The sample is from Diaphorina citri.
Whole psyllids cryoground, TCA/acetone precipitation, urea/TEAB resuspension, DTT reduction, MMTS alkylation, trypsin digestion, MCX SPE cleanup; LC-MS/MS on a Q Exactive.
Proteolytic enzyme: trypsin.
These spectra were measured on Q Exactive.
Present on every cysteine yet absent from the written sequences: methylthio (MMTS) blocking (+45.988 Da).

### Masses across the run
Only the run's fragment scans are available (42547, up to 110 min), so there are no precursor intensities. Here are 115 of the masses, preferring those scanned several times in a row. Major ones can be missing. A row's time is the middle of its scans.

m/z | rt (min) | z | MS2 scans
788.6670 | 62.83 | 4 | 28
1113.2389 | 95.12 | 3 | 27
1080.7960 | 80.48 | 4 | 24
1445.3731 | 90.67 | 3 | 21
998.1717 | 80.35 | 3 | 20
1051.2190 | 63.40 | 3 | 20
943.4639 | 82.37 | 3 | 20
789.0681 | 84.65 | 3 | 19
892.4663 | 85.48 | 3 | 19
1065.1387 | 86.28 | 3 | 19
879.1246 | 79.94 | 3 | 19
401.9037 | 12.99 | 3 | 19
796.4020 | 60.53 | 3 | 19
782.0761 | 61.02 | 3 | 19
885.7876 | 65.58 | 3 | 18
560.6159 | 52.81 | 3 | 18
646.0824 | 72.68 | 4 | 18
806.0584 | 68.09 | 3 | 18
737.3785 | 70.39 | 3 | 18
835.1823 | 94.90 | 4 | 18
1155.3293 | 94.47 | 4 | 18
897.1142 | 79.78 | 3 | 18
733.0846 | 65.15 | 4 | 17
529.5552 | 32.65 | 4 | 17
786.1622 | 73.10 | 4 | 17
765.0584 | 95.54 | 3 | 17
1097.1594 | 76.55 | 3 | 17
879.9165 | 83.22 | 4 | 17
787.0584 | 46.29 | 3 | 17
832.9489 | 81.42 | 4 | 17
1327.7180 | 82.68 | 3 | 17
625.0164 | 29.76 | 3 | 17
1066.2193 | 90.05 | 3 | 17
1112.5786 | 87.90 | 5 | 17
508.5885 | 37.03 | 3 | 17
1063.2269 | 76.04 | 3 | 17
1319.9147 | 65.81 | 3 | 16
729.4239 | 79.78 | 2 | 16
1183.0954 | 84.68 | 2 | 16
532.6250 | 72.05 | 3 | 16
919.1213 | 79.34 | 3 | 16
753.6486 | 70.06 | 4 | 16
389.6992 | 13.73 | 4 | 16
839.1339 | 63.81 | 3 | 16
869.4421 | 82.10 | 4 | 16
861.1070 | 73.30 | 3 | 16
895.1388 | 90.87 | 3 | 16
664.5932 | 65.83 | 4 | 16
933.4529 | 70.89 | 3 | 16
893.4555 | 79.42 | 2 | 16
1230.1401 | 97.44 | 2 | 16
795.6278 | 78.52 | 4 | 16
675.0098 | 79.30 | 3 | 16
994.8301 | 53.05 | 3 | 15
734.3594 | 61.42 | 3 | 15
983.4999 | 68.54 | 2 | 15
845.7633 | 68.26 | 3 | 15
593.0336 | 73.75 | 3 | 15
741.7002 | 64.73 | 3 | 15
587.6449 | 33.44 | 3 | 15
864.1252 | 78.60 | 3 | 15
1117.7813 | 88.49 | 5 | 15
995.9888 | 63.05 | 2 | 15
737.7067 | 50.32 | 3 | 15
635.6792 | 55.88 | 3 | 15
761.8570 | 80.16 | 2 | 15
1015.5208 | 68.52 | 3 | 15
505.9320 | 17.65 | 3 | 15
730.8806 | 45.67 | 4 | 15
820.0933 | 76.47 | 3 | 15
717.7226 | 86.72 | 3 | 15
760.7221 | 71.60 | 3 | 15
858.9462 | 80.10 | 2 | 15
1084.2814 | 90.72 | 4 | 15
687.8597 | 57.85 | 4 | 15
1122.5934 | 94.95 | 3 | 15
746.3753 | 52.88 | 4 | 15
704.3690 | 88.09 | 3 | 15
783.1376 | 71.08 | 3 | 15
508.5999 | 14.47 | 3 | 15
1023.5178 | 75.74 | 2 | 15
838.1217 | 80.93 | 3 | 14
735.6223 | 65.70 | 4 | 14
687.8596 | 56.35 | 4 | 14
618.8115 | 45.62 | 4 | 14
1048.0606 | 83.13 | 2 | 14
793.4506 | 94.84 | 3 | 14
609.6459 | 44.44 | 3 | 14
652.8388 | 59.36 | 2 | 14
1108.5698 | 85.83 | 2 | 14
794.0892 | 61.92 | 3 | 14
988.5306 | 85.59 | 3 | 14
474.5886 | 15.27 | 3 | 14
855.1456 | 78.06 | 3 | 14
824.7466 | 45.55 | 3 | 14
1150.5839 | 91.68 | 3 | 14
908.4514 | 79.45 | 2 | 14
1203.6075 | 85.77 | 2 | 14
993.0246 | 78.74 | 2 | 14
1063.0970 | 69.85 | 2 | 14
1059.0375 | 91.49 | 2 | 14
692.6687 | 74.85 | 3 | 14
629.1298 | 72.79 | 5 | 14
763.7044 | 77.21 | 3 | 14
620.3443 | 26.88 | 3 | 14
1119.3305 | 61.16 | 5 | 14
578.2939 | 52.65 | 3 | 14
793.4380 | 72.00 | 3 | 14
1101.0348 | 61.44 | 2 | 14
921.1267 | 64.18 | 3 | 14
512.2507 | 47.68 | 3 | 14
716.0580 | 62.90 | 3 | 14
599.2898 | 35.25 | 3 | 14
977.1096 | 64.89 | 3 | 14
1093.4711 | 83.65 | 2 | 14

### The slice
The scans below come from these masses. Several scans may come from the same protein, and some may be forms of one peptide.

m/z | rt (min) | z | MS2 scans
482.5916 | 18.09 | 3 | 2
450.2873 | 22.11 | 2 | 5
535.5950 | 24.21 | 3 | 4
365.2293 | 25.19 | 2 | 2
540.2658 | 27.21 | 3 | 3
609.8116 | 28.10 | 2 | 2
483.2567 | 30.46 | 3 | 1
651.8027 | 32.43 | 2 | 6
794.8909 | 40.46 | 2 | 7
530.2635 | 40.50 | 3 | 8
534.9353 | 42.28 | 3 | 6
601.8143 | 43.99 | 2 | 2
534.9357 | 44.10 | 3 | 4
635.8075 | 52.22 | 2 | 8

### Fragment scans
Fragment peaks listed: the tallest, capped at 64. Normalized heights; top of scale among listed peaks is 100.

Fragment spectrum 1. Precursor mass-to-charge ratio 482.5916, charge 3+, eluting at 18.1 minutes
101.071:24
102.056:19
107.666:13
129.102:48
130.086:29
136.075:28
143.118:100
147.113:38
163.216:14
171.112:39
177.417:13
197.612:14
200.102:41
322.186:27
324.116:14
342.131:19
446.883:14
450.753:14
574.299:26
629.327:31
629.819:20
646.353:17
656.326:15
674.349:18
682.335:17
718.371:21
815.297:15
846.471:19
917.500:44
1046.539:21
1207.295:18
Ranking:
- VAQTEASLARE(me)EK | toss-up
- VAQTEASLAREE(me)K | toss-up
- VAQTEASLAR(me)EEK | long shot
Peak assignments for the first candidate:
ion	m/z
imm Q	101.071
imm E	102.056
y1-H2O	129.102
y1-NH3	130.086
a2	143.118
y1	147.113
b2	171.112
int AQ	200.102
y10²⁺	574.299
y5-NH3	629.327
y11-NH3²⁺	629.819
y5	646.353
y7	846.471
y8	917.500
y9	1046.539

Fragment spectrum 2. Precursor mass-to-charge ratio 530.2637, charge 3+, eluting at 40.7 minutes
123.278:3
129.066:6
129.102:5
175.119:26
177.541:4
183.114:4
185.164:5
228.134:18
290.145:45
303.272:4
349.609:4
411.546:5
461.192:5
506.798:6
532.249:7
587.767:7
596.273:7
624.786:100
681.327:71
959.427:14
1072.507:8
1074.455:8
Ranking:
- AGVLGQMEELRDDR | near certain
Peak assignments:
ion	m/z
b2	129.066
y1	175.119
b3	228.134
y2	290.145
y8²⁺	532.249
y9-NH3²⁺	587.767
y9²⁺	596.273
y10²⁺	624.786
y11²⁺	681.327

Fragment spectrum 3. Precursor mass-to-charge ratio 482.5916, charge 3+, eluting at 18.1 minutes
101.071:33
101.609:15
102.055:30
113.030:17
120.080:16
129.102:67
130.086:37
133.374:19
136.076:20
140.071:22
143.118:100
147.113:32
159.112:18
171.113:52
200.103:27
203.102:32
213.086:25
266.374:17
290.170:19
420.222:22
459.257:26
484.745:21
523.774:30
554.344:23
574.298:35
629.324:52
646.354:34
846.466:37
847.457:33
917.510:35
Ranking:
- VAQTEASLAREE(me)K | likely
- VAQTEASLARE(me)EK | long shot
- VAQTEASLAR(me)EEK | long shot
Peak assignments for the first candidate:
ion	m/z
imm Q	101.071
imm E	102.055
y1-H2O	129.102
y1-NH3	130.086
a2	143.118
y1	147.113
b2	171.113
int AQ	200.103
y2	290.170
y8²⁺	459.257
y9²⁺	523.774
y10²⁺	574.298
y5-NH3	629.324
y5	646.354
y7	846.466
y8	917.510

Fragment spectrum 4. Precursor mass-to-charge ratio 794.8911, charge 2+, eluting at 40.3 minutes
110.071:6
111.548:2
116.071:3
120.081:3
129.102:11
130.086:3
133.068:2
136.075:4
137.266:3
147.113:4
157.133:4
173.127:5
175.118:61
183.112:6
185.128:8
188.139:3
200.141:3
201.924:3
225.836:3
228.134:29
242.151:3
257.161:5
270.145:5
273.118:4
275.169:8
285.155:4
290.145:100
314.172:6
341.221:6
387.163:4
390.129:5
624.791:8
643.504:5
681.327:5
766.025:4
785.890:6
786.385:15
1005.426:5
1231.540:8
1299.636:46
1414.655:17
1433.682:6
Same neutral mass as scan 2, in a different charge state and at about the same time. The peaks in common include scan 2's b3, y1, y2, y10²⁺ and y11²⁺.
Ranking:
- AGVLGQMEELRDDR | very likely
Peak assignments:
ion	m/z
y1	175.118
a3	200.141
b3	228.134
y2-NH3	273.118
y2	290.145
b4	341.221
y3-H2O	387.163
y10²⁺	624.791
y11²⁺	681.327
prec-H2O²⁺	785.890
b8	786.385
y10-NH3	1231.540
b12	1299.636
b13	1414.655

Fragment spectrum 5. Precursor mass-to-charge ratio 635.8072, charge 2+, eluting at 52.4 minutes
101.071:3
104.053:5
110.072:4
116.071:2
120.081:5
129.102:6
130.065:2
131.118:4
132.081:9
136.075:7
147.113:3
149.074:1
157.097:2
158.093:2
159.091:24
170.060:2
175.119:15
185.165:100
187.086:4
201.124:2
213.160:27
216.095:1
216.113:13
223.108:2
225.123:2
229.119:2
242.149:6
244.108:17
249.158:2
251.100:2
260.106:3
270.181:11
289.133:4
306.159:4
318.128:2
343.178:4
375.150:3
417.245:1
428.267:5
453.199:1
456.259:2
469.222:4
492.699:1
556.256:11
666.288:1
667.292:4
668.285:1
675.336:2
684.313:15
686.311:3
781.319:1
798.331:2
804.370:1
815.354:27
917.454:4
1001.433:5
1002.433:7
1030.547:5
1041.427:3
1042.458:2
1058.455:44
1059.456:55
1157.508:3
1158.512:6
Ranking:
- IVGWMQSYMR | near certain
Peak assignments:
ion	m/z
imm Q	101.071
imm M	104.053
int VG-CO	129.102
imm Y	136.075
int VG	157.097
y1-NH3	158.093
imm W	159.091
y1	175.119
a2	185.165
b2	213.160
int GW-CO	216.113
int SY-CO	223.108
int GW	244.108
int SY	251.100
int MQ	260.106
b3	270.181
y2-NH3	289.133
y2	306.159
int WM	318.128
int VGW	343.178
int GWM	375.150
a4	428.267
b4	456.259
y3	469.222
y4	556.256
y5-NH3	667.292
y5	684.313
y6-NH3	798.331
y6	815.354
y7	1001.433
y8-NH3	1041.427
y8	1058.455
y8+i	1059.456

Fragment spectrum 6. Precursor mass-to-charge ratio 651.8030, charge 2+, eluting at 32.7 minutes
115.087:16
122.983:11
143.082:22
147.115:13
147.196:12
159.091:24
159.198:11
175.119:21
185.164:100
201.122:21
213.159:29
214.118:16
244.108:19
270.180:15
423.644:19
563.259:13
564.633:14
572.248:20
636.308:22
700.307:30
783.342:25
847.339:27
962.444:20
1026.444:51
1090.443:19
Relative to scan 5, the neutral mass is about 31.99 Da heavier. The peaks in common include that scan's b2, b3 and y1. Moved by the same mass: that scan's y6 to 847.339, y8 to 1090.443.
Ranking:
- IVGWM(ox)QSYM(ox)R | near certain
Peak assignments:
ion	m/z
imm W	159.091
y1	175.119
a2	185.164
b2	213.159
int GW	244.108
b3	270.180
y4	572.248
y5-CH4SO	636.308
y5	700.307
y6-CH4SO	783.342
y6	847.339
y8-CH4SO	1026.444
y8	1090.443

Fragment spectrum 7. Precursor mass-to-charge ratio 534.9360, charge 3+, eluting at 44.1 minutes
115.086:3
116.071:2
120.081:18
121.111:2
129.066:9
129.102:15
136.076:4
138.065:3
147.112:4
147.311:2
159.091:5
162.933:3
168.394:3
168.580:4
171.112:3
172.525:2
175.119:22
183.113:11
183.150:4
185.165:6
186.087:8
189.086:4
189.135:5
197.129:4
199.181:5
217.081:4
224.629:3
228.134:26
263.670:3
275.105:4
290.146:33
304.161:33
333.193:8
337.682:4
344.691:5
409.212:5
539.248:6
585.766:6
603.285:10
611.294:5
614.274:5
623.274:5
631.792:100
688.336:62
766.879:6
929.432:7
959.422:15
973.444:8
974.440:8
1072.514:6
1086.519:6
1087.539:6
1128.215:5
Ranking:
- AGVLGQMEELRDD(me)R | long shot
- AGVLGQMEELRD(me)DR | long shot
- AGVLGQMEELR(me)DDR | long shot
- AGVLGQMEE(me)LRDDR | long shot
Peak assignments for the first candidate:
ion	m/z
b2	129.066
int LG	171.112
y1	175.119
int GQ	186.087
b3	228.134
y2	304.161
y5²⁺	344.691
y6²⁺	409.212
y8²⁺	539.248
y9²⁺	603.285
y10-NH3²⁺	623.274
y10²⁺	631.792
y11²⁺	688.336
y7-NH3	929.432

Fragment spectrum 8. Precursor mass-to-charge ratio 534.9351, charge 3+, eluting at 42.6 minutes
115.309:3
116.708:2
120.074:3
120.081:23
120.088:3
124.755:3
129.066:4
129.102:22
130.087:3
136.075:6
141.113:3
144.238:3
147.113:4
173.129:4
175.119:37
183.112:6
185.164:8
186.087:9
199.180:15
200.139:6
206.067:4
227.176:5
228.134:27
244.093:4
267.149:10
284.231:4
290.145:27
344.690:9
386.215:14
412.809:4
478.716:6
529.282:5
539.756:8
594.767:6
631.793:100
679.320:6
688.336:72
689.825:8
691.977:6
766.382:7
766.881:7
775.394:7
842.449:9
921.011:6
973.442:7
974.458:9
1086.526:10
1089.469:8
Ranking:
- AGVLGQMEELRD(me)DR | long shot
- AGVLGQMEELR(me)DDR | long shot
- AGVLGQME(me)ELRDDR | long shot
- AGVLGQMEE(me)LRDDR | long shot
Peak assignments for the first candidate:
ion	m/z
b2	129.066
y1	175.119
int GQ	186.087
a3	200.139
b3	228.134
y2	290.145
y5²⁺	344.690
y9-NH3²⁺	594.767
y10²⁺	631.793
y11²⁺	688.336
y13²⁺	766.382
y13²⁺+i	766.881

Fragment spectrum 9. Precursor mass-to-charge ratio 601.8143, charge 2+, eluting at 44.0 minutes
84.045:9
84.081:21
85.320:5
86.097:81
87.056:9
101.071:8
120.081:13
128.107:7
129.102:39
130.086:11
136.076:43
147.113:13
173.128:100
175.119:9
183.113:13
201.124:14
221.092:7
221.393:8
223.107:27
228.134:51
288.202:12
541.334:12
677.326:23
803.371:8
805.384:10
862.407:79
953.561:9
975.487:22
Ranking:
- AGVLGQMEELR | near certain
Peak assignments:
ion	m/z
imm E-H2O	84.045
imm L/I	86.097
a2	101.071
y1	175.119
b3	228.134
y2	288.202
y5	677.326
y6	805.384
y7	862.407
y8	975.487

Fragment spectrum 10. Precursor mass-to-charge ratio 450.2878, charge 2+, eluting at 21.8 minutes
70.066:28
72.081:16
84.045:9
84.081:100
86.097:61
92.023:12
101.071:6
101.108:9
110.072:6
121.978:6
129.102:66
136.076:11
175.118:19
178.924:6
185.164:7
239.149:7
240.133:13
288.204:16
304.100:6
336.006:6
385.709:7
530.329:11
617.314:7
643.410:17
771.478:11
Ranking:
- KQILELR | near certain
Peak assignments:
ion	m/z
imm E-H2O	84.045
imm K-NH3	84.081
imm L/I	86.097
imm Q	101.071
a1	101.108
y1	175.118
b2-H2O	239.149
b2-NH3	240.133
y2	288.204
y4	530.329
y5	643.410
y6	771.478

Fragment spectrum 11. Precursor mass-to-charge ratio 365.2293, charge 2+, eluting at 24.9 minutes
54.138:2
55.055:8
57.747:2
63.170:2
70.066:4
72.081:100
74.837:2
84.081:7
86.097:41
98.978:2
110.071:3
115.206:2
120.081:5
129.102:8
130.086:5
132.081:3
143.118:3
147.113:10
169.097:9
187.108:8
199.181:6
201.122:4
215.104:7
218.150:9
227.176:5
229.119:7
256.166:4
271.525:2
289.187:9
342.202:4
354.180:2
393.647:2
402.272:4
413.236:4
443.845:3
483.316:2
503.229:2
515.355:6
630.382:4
Ranking:
- VDLLAAK | near certain
Peak assignments:
ion	m/z
imm V	72.081
imm K-NH3	84.081
imm L/I	86.097
y1-H2O	129.102
y1-NH3	130.086
y1	147.113
a2	187.108
int LL-CO	199.181
y2-NH3	201.122
b2	215.104
y2	218.150
int LL	227.176
int DL	229.119
int LAA	256.166
y3	289.187
int DLL	342.202
y4	402.272
y5	515.355
y6	630.382

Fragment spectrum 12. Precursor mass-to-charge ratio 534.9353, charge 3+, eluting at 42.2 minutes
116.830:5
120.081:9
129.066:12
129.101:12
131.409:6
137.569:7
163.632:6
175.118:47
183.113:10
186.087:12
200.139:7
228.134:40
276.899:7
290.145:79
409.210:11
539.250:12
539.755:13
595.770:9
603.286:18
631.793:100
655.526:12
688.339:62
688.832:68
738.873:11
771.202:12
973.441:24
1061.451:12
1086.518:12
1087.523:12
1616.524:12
Ranking:
- AGVLGQMEE(me)LRDDR | toss-up
- AGVLGQMEELRD(me)DR | long shot
- AGVLGQMEELR(me)DDR | long shot
- AGVLGQME(me)ELRDDR | long shot
Peak assignments for the first candidate:
ion	m/z
b2	129.066
y1	175.118
int GQ	186.087
a3	200.139
b3	228.134
y2	290.145
y6²⁺	409.210
y8²⁺	539.250
y8²⁺+i	539.755
y9²⁺	603.286
y10²⁺	631.793
y11²⁺	688.339

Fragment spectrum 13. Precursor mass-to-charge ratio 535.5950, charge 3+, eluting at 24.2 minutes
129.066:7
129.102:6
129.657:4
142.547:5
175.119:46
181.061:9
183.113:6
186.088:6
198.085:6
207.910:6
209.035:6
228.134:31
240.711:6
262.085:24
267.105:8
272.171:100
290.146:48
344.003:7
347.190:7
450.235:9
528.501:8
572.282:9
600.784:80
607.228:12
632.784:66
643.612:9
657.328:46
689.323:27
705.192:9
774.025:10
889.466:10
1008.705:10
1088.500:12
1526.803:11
Relative to scan 2, this peptide measures about 15.99 Da heavier. Recurring here: that scan's b2, b3, y1 and y2. Moved by the same mass, divided by the ion's charge: that scan's y10²⁺ to 632.784, y11²⁺ to 689.323.
Ranking:
- AGVLGQM(ox)EELRDDR | very likely
Peak assignments:
ion	m/z
b2	129.066
y1	175.119
int GQ	186.088
b3	228.134
y2	290.146
y10-CH4SO²⁺	600.784
y10²⁺	632.784
y5-NH3	657.328
y11²⁺	689.323

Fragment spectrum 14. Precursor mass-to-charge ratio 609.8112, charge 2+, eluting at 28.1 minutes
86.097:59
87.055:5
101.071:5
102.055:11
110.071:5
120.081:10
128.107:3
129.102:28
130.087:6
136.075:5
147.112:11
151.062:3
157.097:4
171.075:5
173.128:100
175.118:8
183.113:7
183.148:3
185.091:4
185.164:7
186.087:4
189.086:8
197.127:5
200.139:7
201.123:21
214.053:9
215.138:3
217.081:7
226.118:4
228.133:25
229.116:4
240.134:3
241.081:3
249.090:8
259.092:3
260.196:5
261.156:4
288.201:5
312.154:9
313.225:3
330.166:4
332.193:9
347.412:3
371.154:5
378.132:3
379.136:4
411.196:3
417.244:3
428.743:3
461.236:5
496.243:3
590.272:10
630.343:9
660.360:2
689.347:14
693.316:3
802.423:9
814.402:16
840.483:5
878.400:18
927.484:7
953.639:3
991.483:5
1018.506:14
Relative to scan 9, this peptide measures about 15.99 Da heavier. Recurring here: scan 9's b3, y1 and y2. Shifted by that mass: scan 9's y5 to 693.316, y7 to 878.400, y8 to 991.483.
Ranking:
- AGVLGQM(ox)EELR | near certain
Peak assignments:
ion	m/z
imm L/I	86.097
a2	101.071
imm E	102.055
y1	175.118
a3	200.139
b3	228.133
y2	288.201
y6²⁺	411.196
y3	417.244
y8²⁺	496.243
y5	693.316
y7-CH4SO	814.402
y7	878.400
y8-CH4SO	927.484
y8	991.483

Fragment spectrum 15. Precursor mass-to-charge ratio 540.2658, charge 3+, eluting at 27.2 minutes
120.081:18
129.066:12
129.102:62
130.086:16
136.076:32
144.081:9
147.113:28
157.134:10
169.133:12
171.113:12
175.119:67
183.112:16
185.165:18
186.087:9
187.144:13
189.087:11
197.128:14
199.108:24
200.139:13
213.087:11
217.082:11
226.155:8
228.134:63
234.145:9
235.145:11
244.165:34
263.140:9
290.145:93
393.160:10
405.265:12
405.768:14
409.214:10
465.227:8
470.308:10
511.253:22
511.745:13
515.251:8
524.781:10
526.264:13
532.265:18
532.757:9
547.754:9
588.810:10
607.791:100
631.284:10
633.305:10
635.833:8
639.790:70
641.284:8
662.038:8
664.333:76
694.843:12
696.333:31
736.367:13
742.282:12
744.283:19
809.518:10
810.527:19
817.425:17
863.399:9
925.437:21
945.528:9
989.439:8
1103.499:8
Ranking:
- AGVLGQM(ox)EE(me)LRDDR | long shot
- AGVLGQM(ox)EELRD(me)DR | long shot
- AGVLGQM(ox)EELR(me)DDR | long shot
Peak assignments for the first candidate:
ion	m/z
b2	129.066
y1	175.119
a3	200.139
b3	228.134
y2	290.145
y6²⁺	409.214
y10-CH4SO²⁺	607.791
y10-NH3²⁺	631.284
y10²⁺	639.790
y11-CH4SO²⁺	664.333
y11²⁺	696.333
y6	817.425

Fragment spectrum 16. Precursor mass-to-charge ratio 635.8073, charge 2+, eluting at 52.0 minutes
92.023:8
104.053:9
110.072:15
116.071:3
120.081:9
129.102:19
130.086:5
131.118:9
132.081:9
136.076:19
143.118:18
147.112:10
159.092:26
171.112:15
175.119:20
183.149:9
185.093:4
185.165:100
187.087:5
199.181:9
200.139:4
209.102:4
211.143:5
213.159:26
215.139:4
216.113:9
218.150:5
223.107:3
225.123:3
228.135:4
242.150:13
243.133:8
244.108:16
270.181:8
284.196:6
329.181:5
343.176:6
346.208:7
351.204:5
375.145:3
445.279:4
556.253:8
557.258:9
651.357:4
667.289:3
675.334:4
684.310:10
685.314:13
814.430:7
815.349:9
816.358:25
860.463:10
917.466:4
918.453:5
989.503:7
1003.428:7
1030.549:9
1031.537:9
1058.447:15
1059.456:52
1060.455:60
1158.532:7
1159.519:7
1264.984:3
The same precursor as scan 5 and at about the same time. The peaks in common include scan 5's b2, b3, y1, y4, y5, y6 and y8.
Ranking:
- IVGWMQSYMR | near certain
Peak assignments:
ion	m/z
imm M	104.053
imm Y	136.076
imm W	159.092
y1	175.119
a2	185.165
b2	213.159
b3	270.181
int VGW	343.176
int GWM	375.145
y4	556.253
y5-NH3	667.289
y5	684.310
y6	815.349
y8	1058.447

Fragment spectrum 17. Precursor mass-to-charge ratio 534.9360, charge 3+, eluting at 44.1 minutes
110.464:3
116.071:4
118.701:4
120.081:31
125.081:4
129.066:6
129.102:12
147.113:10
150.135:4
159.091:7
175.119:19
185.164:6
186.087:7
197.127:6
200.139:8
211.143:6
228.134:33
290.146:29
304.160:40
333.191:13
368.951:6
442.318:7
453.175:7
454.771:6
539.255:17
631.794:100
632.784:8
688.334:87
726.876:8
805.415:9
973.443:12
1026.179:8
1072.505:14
Ranking: no reliable match

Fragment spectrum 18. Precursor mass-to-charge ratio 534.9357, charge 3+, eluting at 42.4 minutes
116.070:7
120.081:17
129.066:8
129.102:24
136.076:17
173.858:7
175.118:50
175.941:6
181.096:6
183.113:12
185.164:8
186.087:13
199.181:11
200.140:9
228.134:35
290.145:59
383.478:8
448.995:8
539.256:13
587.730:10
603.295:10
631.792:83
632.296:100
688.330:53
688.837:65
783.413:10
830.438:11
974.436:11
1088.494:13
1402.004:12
Ranking:
- AGVLGQME(me)ELRDDR | long shot
- AGVLGQMEE(me)LRDDR | long shot
- AGVLGQMEELRD(me)DR | long shot
- AGVLGQMEELR(me)DDR | long shot
Peak assignments for the first candidate:
ion	m/z
b2	129.066
y1	175.118
int GQ	186.087
a3	200.140
b3	228.134
y2	290.145
y8²⁺	539.256
y10²⁺	631.792
y10²⁺+i	632.296
y11²⁺	688.330
y11²⁺+i	688.837

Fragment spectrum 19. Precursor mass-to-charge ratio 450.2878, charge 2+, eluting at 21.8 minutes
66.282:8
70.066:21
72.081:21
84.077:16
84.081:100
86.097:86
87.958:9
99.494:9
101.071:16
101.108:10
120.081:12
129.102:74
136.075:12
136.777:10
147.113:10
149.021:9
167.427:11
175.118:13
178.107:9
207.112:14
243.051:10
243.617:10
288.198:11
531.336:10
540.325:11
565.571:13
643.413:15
The same precursor as scan 10 and at about the same time. Shared peaks include that scan's y1, y2 and y5.
Ranking:
- KQILELR | very likely
Peak assignments:
ion	m/z
imm K-NH3	84.081
imm L/I	86.097
imm Q	101.071
a1	101.108
y1	175.118
y2	288.198
y5	643.413

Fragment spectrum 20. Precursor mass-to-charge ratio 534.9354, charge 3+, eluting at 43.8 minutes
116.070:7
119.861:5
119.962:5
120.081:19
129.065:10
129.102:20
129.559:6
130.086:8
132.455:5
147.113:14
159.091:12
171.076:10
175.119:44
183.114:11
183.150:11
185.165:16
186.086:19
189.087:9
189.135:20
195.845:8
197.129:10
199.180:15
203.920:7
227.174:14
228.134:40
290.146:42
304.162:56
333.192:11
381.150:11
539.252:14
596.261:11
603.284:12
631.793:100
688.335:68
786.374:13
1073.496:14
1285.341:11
Ranking: unassigned

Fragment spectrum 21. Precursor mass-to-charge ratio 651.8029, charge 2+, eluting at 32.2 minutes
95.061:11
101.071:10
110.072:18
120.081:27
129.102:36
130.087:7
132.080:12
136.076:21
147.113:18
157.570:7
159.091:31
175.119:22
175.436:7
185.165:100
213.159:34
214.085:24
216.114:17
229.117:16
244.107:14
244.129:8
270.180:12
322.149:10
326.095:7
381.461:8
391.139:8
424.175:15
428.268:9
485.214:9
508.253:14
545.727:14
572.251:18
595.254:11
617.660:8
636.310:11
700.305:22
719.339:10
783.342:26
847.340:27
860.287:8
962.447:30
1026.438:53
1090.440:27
The same precursor as scan 6. Recurring here: that scan's b2, b3, y1, y4, y5, y6 and y8.
Ranking:
- IVGWM(ox)QSYM(ox)R | near certain
Peak assignments:
ion	m/z
imm Q	101.071
imm Y	136.076
imm W	159.091
y1	175.119
a2	185.165
b2	213.159
int GW-CO	216.114
int GW	244.107
b3	270.180
y2	322.149
int GWM(ox)	391.139
y6²⁺	424.175
y3	485.214
y4-CH4SO	508.253
y8²⁺	545.727
y4	572.251
y9²⁺	595.254
y5-CH4SO	636.310
y5	700.305
y6-CH4SO	783.342
y6	847.340
y8-CH4SO	1026.438
y8	1090.440

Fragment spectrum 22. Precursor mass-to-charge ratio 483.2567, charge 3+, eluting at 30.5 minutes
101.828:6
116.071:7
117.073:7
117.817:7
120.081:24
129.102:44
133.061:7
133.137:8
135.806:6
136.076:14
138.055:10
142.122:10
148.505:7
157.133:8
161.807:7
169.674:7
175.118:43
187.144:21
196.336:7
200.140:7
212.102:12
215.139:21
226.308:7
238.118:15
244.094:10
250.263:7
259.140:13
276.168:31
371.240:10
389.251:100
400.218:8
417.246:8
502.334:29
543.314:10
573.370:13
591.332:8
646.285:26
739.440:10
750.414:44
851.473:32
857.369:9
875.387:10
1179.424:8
Ranking:
- ESFKGDPNAILTR | very likely
Peak assignments:
ion	m/z
imm F	120.081
y1	175.118
int LT-CO	187.144
int PN	212.102
int LT	215.139
y2-NH3	259.140
y2	276.168
y3-H2O	371.240
y3	389.251
y4	502.334
y5	573.370
b6-H2O	646.285
b8-H2O	857.369
b8	875.387

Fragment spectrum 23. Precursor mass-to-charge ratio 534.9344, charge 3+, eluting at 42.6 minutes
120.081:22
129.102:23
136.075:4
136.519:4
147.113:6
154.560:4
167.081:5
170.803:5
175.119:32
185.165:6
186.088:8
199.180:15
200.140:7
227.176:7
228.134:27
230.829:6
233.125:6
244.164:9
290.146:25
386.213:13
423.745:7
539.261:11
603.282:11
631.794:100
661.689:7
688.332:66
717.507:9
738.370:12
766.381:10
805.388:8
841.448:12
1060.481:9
Ranking:
- AGVLGQME(me)ELRDDR | long shot
- AGVLGQMEE(me)LRDDR | long shot
- AGVLGQMEELRD(me)DR | long shot
- AGVLGQMEELR(me)DDR | long shot
Peak assignments for the first candidate:
ion	m/z
y1	175.119
int GQ	186.088
a3	200.140
b3	228.134
y2	290.146
y9²⁺	603.282
y10²⁺	631.794
y11²⁺	688.332
y13²⁺	766.381
y8-NH3	1060.481

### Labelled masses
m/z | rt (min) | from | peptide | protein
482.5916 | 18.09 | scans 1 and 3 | VAQTEASLAREE(me)K (site uncertain) | Myosin heavy chain, muscle-like (A0A3Q0IZQ4)
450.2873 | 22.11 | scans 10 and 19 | KQILELR | Myosin heavy chain, muscle-like (A0A3Q0IZQ4)
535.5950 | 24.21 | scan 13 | AGVLGQM(ox)EELRDDR | Myosin heavy chain, muscle-like (A0A3Q0IZQ4)
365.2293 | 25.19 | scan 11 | VDLLAAK | Myosin heavy chain, muscle-like (A0A3Q0IZQ4)
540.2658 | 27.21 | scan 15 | AGVLGQM(ox)EE(me)LRDDR (only a guess) | Myosin heavy chain, muscle-like (A0A3Q0IZQ4), if the peptide is right
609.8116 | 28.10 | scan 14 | AGVLGQM(ox)EELR | Myosin heavy chain, muscle-like (A0A3Q0IZQ4)
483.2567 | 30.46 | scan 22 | ESFKGDPNAILTR | Myosin heavy chain, muscle-like (A0A3Q0IZQ4)
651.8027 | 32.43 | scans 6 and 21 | IVGWM(ox)QSYM(ox)R | Myosin heavy chain, muscle-like (A0A3Q0IZQ4)
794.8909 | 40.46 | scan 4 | AGVLGQMEELRDDR | Myosin heavy chain, muscle-like (A0A3Q0IZQ4)
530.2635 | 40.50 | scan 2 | AGVLGQMEELRDDR | Myosin heavy chain, muscle-like (A0A3Q0IZQ4)
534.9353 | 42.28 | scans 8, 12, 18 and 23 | AGVLGQMEE(me)LRDDR (site uncertain) | Myosin heavy chain, muscle-like (A0A3Q0IZQ4)
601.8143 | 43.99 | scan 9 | AGVLGQMEELR | Myosin heavy chain, muscle-like (A0A3Q0IZQ4)
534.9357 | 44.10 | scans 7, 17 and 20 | AGVLGQMEELRDD(me)R (site uncertain) | Myosin heavy chain, muscle-like (A0A3Q0IZQ4)
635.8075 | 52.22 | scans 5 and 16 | IVGWMQSYMR | Myosin heavy chain, muscle-like (A0A3Q0IZQ4)

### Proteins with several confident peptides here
- Scans 1, 2, 3, 4, 5, 6, 7, 8, 9, 10, 11, 12, 13, 14, 16, 19, 21, 22 and 23: 7 peptides of Myosin heavy chain, muscle-like (LOC103512418, A0A3Q0IZQ4). These scans cover residues 105-118, 122-131, 168-194 and 202-214 of its 1228 residues. Scans 15 and 18 may belong here too.